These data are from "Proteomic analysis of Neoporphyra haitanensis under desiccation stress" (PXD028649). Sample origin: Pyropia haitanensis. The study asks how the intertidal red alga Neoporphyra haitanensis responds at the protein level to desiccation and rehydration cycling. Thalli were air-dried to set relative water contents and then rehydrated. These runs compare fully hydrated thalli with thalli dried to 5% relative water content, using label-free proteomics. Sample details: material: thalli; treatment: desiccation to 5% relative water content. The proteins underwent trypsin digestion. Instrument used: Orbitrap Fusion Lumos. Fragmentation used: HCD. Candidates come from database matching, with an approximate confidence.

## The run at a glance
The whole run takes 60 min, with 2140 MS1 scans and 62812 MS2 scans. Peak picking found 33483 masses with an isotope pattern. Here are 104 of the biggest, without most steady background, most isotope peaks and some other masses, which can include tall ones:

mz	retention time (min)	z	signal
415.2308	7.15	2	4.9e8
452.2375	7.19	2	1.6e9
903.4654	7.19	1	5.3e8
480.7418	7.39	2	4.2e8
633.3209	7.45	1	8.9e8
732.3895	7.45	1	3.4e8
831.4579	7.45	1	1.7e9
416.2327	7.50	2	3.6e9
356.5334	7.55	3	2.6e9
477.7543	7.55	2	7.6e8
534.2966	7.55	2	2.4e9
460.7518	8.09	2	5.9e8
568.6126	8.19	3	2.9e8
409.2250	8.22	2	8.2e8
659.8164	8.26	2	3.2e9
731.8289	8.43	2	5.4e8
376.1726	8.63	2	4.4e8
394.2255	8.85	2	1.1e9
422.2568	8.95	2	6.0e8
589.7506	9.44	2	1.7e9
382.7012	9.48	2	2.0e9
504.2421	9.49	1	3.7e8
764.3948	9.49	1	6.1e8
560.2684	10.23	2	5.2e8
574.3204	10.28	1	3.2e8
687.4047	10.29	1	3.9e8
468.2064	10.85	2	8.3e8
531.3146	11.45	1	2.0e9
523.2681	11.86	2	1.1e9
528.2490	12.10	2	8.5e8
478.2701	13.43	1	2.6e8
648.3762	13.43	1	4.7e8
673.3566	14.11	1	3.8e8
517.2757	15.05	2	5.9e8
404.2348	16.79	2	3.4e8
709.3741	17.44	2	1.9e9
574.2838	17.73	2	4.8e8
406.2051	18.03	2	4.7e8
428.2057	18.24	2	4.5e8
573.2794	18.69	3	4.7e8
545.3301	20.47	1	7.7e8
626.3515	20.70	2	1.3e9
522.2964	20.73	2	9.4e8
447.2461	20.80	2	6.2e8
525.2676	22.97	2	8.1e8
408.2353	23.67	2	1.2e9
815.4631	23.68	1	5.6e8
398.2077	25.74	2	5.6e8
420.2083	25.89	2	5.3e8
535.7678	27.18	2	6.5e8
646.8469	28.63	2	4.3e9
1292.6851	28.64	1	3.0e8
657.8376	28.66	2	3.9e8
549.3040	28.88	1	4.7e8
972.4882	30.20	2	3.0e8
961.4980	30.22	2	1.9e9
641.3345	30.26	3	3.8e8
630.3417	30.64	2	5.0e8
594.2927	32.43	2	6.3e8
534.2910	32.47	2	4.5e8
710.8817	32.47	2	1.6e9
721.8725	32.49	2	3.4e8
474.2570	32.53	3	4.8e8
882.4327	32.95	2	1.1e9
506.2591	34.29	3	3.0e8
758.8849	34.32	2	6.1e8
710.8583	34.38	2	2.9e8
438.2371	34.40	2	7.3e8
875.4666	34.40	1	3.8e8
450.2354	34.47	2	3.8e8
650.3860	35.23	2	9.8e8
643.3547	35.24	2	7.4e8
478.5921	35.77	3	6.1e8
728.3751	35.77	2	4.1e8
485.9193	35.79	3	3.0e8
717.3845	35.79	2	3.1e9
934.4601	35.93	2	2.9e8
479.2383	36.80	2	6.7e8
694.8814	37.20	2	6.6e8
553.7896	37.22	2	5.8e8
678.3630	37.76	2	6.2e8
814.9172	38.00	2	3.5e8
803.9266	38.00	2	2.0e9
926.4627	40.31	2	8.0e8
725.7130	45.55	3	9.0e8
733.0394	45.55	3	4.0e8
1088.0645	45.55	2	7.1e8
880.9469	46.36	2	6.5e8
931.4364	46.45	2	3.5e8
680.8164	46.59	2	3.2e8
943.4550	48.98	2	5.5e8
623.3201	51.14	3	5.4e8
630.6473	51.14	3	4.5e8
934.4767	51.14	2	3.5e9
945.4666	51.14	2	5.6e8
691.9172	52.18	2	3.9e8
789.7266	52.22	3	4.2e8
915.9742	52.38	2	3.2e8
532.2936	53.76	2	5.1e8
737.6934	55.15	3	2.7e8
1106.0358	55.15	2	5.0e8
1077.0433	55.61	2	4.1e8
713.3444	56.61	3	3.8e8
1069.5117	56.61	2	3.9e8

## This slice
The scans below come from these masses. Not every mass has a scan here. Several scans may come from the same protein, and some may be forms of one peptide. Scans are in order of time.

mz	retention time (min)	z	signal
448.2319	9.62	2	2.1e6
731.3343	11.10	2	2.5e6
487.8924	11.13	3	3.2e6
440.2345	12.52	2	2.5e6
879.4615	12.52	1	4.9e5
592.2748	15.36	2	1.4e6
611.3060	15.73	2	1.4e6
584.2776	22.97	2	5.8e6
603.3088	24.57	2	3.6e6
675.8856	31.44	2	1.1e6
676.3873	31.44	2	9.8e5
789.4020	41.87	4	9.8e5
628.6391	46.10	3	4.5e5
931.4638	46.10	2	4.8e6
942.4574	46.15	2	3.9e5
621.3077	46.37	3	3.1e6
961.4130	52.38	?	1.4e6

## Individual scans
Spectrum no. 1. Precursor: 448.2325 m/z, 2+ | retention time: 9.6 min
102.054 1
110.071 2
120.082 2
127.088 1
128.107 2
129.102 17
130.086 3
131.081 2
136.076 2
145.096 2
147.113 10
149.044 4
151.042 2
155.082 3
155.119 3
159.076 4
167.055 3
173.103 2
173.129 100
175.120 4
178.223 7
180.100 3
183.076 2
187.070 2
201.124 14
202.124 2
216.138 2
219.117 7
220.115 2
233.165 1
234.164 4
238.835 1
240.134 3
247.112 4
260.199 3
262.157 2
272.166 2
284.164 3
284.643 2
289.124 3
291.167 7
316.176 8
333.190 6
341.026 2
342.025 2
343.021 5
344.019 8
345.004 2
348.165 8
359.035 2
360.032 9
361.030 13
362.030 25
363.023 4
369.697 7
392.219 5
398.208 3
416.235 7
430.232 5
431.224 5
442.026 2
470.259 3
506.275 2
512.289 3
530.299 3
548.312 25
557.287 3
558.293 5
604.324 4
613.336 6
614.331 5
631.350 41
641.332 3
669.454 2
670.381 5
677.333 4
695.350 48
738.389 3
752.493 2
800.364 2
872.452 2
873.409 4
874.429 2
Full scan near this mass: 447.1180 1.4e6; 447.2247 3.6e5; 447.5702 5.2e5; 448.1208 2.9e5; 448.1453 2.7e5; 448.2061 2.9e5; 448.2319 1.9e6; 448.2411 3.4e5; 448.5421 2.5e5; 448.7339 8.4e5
Suggested sequence: SIM[Oxidation]VGTGSK [0.95]
Ion assignments: 130.086: y1-NH3, 147.113: y1, 173.129: a2, 201.124: b2, 216.138: y2-H2O, 247.112: int M[Oxidation]V, 284.164: b3-CH4SO, 291.167: y3, 348.165: b3, 392.219: y4, 416.235: parent-CH4SO^2+, 431.224: y5-H2O, 530.299: y6-H2O, 548.312: y6, 631.350: y7-CH4SO, 677.333: y7-H2O, 695.350: y7

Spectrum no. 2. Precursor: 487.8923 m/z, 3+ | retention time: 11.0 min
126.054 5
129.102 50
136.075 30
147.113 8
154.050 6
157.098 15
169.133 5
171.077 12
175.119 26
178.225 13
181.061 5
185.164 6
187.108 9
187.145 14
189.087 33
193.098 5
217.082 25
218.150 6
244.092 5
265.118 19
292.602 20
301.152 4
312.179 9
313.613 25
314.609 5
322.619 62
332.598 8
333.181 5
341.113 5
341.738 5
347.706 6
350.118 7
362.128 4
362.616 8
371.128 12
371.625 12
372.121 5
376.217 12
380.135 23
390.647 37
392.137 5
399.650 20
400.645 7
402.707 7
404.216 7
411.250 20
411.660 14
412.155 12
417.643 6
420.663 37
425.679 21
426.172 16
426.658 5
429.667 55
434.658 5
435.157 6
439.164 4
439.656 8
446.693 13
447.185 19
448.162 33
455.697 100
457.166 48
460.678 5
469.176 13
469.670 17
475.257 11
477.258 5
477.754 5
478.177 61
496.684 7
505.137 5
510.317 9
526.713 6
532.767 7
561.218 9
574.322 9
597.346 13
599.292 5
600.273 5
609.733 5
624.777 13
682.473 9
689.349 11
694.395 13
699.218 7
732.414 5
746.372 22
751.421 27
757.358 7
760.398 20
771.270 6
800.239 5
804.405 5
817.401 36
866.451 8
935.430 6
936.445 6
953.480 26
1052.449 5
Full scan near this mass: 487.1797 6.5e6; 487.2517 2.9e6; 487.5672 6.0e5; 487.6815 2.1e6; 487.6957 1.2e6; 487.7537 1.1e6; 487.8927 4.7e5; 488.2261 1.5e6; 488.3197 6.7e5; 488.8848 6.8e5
Suggested sequence: SEYESDGPSVVHR [0.99]
Ion assignments: 136.075: immonium Y, 175.119: y1, 189.087: a2, 217.082: b2, 312.179: y2, 347.706: y6^2+, 362.128: b3-H2O, 376.217: y7^2+, 411.250: y3, 510.317: y4, 532.767: y10-H2O^2+, 597.346: y5, 694.395: y6, 751.421: y7, 866.451: y8, 936.445: y9-NH3, 953.480: y9

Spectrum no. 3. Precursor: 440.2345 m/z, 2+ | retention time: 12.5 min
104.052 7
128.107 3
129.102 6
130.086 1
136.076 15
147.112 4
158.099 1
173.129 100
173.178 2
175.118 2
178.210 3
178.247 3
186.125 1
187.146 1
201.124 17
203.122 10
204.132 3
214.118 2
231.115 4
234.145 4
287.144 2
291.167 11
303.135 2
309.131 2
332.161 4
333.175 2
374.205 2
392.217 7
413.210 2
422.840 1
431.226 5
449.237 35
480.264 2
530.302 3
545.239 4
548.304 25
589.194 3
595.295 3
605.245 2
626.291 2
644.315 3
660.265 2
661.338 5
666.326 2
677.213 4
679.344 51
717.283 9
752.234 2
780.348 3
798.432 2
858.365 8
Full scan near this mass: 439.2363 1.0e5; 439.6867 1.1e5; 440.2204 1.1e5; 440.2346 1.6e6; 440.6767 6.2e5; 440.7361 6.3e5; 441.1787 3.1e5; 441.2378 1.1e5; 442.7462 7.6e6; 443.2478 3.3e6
Against scan 1, this peptide measures about 16.00 Da lighter. The peaks in common include that scan's b2, y1, y3, y4 and y6. Moved by the same mass: that scan's b3 to 332.161, y7 to 679.344.
Suggested sequence: SIMVGTGSK [0.99]
Ion assignments: 104.052: immonium M, 129.102: y1-H2O, 130.086: y1-NH3, 147.112: y1, 173.129: a2, 201.124: b2, 203.122: int MV-CO, 231.115: int MV, 234.145: y2, 291.167: y3, 332.161: b3, 374.205: y4-H2O, 392.217: y4, 431.226: b4, 449.237: y5, 530.302: y6-H2O, 548.304: y6, 661.338: y7-H2O, 679.344: y7

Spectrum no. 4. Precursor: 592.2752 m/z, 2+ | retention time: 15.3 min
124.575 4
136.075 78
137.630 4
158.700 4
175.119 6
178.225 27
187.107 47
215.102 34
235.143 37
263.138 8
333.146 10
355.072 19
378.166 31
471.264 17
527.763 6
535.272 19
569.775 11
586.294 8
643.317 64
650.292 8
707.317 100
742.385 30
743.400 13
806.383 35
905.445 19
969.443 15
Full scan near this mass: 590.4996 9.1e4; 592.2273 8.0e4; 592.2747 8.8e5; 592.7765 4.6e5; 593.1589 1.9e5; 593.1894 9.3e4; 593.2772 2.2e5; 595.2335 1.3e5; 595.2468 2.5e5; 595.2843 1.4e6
Suggested sequence: DVYVGDAAM[Oxidation]AR [0.99]
Ion assignments: 136.075: immonium Y, 175.119: y1, 187.107: a2, 215.102: b2, 235.143: int VY-CO, 263.138: int VY, 378.166: b3, 471.264: y5-CH4SO, 535.272: y5, 586.294: y6-CH4SO, 643.317: y7-CH4SO, 650.292: y6, 707.317: y7, 742.385: y8-CH4SO, 806.383: y8, 905.445: y9-CH4SO, 969.443: y9

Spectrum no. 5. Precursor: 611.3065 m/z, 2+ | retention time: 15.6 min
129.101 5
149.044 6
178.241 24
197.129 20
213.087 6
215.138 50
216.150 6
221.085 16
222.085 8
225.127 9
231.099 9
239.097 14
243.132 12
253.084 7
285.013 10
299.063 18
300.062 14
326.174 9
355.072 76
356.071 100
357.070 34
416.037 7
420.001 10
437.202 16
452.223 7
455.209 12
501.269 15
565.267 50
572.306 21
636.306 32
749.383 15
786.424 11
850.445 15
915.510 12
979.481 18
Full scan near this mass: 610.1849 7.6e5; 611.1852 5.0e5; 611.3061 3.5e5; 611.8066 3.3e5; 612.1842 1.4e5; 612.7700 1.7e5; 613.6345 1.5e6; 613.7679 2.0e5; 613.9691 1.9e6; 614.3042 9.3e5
Suggested sequence: EIETLAPSSM[Oxidation]K [0.99]
Ion assignments: 129.101: y1-H2O, 215.138: a2, 225.127: b2-H2O, 243.132: b2, 455.209: b4-H2O, 501.269: y5-CH4SO, 565.267: y5, 572.306: y6-CH4SO, 636.306: y6, 749.383: y7, 850.445: y8, 979.481: y9

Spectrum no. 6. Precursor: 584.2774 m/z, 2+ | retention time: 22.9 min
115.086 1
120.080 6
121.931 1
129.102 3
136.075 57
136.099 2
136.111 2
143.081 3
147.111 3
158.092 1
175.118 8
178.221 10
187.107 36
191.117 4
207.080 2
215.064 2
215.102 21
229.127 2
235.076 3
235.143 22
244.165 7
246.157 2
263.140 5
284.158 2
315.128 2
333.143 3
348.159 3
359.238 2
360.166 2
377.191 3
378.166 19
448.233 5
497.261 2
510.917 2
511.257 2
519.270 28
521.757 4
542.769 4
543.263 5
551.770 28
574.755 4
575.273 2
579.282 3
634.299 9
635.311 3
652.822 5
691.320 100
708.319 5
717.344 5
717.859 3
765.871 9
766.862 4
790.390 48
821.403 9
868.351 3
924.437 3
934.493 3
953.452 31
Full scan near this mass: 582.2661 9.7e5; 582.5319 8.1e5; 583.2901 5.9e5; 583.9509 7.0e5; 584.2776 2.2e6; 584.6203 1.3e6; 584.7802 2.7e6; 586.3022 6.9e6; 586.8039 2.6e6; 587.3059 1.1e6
Relative to scan 4, the neutral mass is about 16.00 Da lighter. Shared peaks include that scan's b2, b3 and y1. Moved by the same mass: scan 4's y5 to 519.270, y6 to 634.299, y7 to 691.320, y8 to 790.390, y9 to 953.452.
Suggested sequence: DVYVGDAAMAR [0.99]
Ion assignments: 115.086: int AA-CO, 136.075: immonium Y, 143.081: int AA, 158.092: y1-NH3, 175.118: y1, 187.107: a2, 215.102: b2, 229.127: y2-NH3, 235.143: int VY-CO, 246.157: y2, 263.140: int VY, 315.128: int GDAA, 360.166: y3-NH3, 378.166: b3, 448.233: y4, 519.270: y5, 575.273: parent-H2O^2+, 634.299: y6, 691.320: y7, 790.390: y8, 953.452: y9

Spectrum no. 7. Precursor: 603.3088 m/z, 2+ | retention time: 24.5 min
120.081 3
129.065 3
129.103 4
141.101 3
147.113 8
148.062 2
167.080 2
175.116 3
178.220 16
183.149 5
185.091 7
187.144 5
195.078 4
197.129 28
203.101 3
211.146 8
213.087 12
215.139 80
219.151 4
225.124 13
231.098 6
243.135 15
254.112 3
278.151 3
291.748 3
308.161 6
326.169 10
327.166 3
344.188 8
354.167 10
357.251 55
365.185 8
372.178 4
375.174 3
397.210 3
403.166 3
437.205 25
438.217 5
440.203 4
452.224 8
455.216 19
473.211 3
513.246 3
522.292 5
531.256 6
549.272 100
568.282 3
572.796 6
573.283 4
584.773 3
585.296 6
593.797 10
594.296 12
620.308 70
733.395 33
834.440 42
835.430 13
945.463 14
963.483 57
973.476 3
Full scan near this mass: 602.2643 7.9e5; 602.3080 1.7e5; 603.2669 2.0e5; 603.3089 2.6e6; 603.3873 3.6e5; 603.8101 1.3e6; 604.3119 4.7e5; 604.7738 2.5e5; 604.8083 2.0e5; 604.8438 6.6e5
Compared with scan 5, the neutral mass is about 16.00 Da lighter. Recurring here: scan 5's b2. Moved by the same mass: scan 5's y5 to 549.272, y6 to 620.308, y7 to 733.395, y8 to 834.440, y9 to 963.483.
Suggested sequence: EIETLAPSSMK [0.99]
Ion assignments: 129.103: y1-H2O, 147.113: y1, 167.080: int PS-H2O, 185.091: int PS, 203.101: int ET-CO, 213.087: int ET-H2O, 215.139: a2, 225.124: b2-H2O, 231.098: int ET, 243.135: b2, 278.151: y2, 344.188: a3, 354.167: b3-H2O, 365.185: y3, 372.178: b3, 403.166: int PSSM, 452.224: y4, 455.216: b4-H2O, 531.256: y5-H2O, 549.272: y5, 594.296: parent-H2O^2+, 620.308: y6, 733.395: y7, 834.440: y8, 945.463: y9-H2O, 963.483: y9

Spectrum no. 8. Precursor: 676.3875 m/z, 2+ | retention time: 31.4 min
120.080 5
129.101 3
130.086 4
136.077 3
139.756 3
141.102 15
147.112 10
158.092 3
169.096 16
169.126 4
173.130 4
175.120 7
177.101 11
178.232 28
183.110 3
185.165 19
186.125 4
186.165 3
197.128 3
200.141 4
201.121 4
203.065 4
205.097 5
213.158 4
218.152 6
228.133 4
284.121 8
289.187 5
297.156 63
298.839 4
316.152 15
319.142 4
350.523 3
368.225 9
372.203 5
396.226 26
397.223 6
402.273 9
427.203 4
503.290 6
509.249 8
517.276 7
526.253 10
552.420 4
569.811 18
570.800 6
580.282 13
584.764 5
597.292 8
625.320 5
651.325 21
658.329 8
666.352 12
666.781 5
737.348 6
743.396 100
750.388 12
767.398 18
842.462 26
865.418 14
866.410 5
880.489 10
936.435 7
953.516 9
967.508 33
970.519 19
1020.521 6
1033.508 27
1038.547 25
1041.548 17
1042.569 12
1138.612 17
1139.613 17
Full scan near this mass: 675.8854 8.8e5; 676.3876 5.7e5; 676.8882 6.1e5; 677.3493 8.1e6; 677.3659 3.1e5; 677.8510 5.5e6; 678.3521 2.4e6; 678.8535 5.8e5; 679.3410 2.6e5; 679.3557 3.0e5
Suggested sequence: LVPAQVPEDIAAK as its M+1 isotope [0.99]
Ion assignments: 129.101: y1-H2O, 130.086: y1-NH3, 147.112: y1, 185.165: a2, 200.141: y2-H2O, 201.121: y2-NH3, 213.158: b2, 218.152: y2, 289.187: y3, 297.156: int PAQ, 372.203: y7^2+, 396.226: int VPAQ, 402.273: y4, 526.253: int PEDIA, 569.811: y11^2+, 597.292: int PEDIAA, 743.396: y7, 842.462: y8, 970.519: y9, 1041.548: y10, 1138.612: y11, 1139.613: y11 isotope

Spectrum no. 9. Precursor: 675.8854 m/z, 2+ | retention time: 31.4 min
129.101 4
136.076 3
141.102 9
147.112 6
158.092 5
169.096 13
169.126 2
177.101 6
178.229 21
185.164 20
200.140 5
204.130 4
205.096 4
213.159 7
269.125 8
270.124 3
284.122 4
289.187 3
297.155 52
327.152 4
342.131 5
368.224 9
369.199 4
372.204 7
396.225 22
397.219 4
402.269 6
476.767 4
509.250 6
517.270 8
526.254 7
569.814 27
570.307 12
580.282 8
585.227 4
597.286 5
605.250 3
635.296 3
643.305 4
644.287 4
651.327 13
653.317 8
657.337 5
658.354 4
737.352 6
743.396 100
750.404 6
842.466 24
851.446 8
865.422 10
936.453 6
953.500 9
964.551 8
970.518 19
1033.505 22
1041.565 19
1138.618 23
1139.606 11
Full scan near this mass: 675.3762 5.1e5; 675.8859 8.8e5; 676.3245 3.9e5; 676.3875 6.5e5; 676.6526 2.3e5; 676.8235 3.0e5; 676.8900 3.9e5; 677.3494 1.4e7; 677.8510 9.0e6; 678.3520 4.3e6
Suggested sequence: LVPAQVPEDIAAK [0.99]
Ion assignments: 129.101: y1-H2O, 141.102: int PA-CO, 147.112: y1, 169.096: int PA, 185.164: a2, 200.140: y2-H2O, 213.159: b2, 289.187: y3, 297.155: int PAQ, 342.131: int PED, 372.204: y7^2+, 396.225: int VPAQ, 402.269: y4, 476.767: y9-H2O^2+, 526.254: int PEDIA, 569.814: y11^2+, 743.396: y7, 842.466: y8, 953.500: y9-NH3, 970.518: y9, 1041.565: y10, 1138.618: y11

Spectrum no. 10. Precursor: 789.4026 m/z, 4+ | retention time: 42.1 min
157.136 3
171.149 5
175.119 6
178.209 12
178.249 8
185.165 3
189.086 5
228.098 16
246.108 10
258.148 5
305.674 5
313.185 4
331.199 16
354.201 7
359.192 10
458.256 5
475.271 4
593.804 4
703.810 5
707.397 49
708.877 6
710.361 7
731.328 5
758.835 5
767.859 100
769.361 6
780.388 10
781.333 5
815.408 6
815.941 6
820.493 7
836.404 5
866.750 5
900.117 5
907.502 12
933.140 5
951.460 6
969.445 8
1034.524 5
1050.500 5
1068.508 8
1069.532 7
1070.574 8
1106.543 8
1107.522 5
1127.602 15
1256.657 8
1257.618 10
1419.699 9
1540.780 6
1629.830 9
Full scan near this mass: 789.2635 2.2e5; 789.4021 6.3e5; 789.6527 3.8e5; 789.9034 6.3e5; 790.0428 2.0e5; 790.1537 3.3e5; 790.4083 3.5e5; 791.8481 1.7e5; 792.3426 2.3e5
Suggested sequence: TSGIVVDSGDGVTHTVPIYEGYSLPHAVQR [0.99]
Ion assignments: 175.119: y1, 189.086: b2, 228.098: b3-H2O, 246.108: b3, 305.674: y5^2+, 331.199: a4, 354.201: y6^2+, 359.192: b4, 458.256: b5, 707.397: y6, 710.361: y12^2+, 780.388: y21^3+, 815.408: y14^2+, 820.493: y7, 866.750: y24^3+, 907.502: y8, 951.460: b28^3+, 1034.524: y18^2+, 1069.532: b12-H2O, 1070.574: y9, 1127.602: y10, 1256.657: y11, 1419.699: y12, 1629.830: y14

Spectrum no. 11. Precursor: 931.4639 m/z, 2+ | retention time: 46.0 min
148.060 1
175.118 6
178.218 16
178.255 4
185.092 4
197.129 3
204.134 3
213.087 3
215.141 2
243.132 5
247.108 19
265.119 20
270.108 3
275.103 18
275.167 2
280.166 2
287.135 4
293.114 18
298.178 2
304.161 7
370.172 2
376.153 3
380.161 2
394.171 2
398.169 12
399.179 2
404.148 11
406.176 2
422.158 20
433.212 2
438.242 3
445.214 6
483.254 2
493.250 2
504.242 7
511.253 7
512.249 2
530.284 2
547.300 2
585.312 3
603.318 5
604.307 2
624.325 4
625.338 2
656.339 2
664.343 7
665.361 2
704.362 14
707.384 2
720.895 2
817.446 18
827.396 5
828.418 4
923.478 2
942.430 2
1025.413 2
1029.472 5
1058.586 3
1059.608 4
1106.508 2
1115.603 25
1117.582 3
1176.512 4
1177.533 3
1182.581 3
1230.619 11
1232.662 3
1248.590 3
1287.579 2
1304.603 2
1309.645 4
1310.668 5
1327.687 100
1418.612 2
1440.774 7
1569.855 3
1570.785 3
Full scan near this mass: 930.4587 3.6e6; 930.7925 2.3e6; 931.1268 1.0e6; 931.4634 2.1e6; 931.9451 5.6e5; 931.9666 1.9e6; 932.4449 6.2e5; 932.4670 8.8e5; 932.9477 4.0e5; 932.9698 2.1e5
Suggested sequence: EYELPDGQIITVAEER [0.99]
Ion assignments: 175.118: y1, 185.092: int PD-CO, 197.129: int IT-H2O, 213.087: int PD, 215.141: int IT, 243.132: int EL, 265.119: a2, 270.108: int PDG, 275.103: b2-H2O, 287.135: y2-NH3, 293.114: b2, 304.161: y2, 398.169: int PDGQ, 404.148: b3-H2O, 422.158: b3, 433.212: y3, 504.242: y4, 511.253: int PDGQI, 603.318: y5, 664.343: y12^2+, 704.362: y6, 720.895: y13^2+, 817.446: y7, 1058.586: y9, 1115.603: y10, 1230.619: y11, 1310.668: y12-NH3, 1327.687: y12, 1440.774: y13

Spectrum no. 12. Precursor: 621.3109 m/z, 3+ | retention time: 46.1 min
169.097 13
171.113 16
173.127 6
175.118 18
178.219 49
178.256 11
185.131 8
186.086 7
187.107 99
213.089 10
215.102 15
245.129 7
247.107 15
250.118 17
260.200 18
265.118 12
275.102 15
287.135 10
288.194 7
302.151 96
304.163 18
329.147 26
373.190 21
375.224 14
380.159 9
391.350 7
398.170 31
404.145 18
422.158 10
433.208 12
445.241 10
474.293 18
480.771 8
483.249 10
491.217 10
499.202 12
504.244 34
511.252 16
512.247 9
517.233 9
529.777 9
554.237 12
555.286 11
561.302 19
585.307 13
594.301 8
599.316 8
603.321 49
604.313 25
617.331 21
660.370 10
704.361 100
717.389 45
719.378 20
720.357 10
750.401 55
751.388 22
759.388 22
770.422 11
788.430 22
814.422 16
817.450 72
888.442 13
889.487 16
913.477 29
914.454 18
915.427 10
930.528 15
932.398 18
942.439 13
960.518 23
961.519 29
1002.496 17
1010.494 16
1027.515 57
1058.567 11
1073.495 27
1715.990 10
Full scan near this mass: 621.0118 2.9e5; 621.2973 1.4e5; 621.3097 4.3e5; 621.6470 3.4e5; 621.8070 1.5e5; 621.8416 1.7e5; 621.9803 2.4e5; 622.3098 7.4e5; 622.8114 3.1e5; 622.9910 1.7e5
Same neutral mass as scan 11, in a different charge state and at about the same time. Recurring here: scan 11's b3, y1, y2, y3, y4, y5, y6 and y7.
Suggested sequence: EYELPDGQIITVAEER [0.99]
Ion assignments: 175.118: y1, 265.118: a2, 275.102: b2-H2O, 287.135: y2-NH3, 304.163: y2, 398.170: int PDGQ, 404.145: b3-H2O, 422.158: b3, 433.208: y3, 504.244: y4, 511.252: int PDGQI, 517.233: b4-H2O, 585.307: y5-H2O, 603.321: y5, 704.361: y6, 817.450: y7, 930.528: y8, 932.398: b8

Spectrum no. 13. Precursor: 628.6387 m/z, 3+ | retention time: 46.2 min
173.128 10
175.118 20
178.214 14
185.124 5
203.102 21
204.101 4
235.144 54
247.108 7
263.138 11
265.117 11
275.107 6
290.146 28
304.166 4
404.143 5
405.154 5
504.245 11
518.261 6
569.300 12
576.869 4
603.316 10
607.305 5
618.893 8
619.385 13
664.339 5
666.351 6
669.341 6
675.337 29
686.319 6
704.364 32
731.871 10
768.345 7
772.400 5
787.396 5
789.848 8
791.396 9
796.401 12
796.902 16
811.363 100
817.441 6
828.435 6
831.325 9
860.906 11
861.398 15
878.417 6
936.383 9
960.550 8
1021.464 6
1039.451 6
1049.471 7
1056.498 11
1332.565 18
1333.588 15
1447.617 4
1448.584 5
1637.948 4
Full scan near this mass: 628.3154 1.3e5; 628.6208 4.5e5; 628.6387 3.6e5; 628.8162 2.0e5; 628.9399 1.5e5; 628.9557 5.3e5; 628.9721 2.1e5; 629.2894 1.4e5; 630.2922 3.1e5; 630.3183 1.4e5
Against scan 11, this peptide measures about 21.98 Da heavier. Shared peaks include that scan's y1, y2, y4, y5, y6 and y7. Shifted by that mass, divided by the ion's charge: scan 11's y12^2+ to 675.337, y13^2+ to 731.871.
Suggested sequence: EYELPDGQIITVAEER with a sodium ion in place of a proton (+21.982 Da); the site is not settled [0.90]
Ion assignments: 175.118: y1, 265.117: a2, 275.107: b2-H2O, 304.166: y2, 404.143: b3-H2O, 504.245: y4, 603.316: y5, 675.337: y12^2+, 704.364: y6, 731.871: y13^2+, 787.396: y14-H2O^2+, 796.401: y14^2+, 796.902: y14^2+ isotope, 817.441: y7, 936.383: b8-H2O, 1049.471: b9-H2O

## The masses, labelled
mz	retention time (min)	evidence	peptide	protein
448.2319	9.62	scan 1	SIM[Oxidation]VGTGSK	Uncharacterized protein (A0ACC3BRQ9)
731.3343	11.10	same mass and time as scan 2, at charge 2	SEYESDGPSVVHR	Uncharacterized protein (A0ACC3BRQ9)
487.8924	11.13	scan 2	SEYESDGPSVVHR	Uncharacterized protein (A0ACC3BRQ9)
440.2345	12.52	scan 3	SIMVGTGSK	Uncharacterized protein (A0ACC3BRQ9)
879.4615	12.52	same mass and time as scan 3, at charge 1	SIMVGTGSK	Uncharacterized protein (A0ACC3BRQ9)
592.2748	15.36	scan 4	DVYVGDAAM[Oxidation]AR	Uncharacterized protein (A0ACC3BRQ9)
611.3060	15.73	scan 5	EIETLAPSSM[Oxidation]K	Uncharacterized protein (A0ACC3BRQ9)
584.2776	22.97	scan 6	DVYVGDAAMAR	Uncharacterized protein (A0ACC3BRQ9)
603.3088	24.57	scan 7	EIETLAPSSMK	Uncharacterized protein (A0ACC3BRQ9)
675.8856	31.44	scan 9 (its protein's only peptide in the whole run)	LVPAQVPEDIAAK	Uncharacterized protein (A0ACC3CI85) (rests on one peptide)
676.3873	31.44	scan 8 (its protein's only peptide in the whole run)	LVPAQVPEDIAAK as its M+1 isotope	Uncharacterized protein (A0ACC3CI85) (rests on one peptide)
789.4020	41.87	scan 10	TSGIVVDSGDGVTHTVPIYEGYSLPHAVQR	Uncharacterized protein (A0ACC3BRQ9)
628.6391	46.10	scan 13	EYELPDGQIITVAEER and a sodium ion in place of a proton (+21.982 Da), position not fixed by the fragments	Uncharacterized protein (A0ACC3BRQ9)
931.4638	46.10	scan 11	EYELPDGQIITVAEER	Uncharacterized protein (A0ACC3BRQ9)
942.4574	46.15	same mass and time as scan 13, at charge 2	EYELPDGQIITVAEER plus a sodium ion in place of a proton (+21.982 Da), site not determined	Uncharacterized protein (A0ACC3BRQ9)
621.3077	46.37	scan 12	EYELPDGQIITVAEER	Uncharacterized protein (A0ACC3BRQ9)
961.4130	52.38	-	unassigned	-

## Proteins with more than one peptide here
- Scans 1, 2, 3, 4, 5, 6, 7, 10, 11, 12 and 13: 6 peptides of Uncharacterized protein (I4F81_003258, A0ACC3BRQ9, Pyropia yezoensis). These scans cover residues 269-288, 375-404, 466-481, 543-553 and 587-599 of its 602 residues.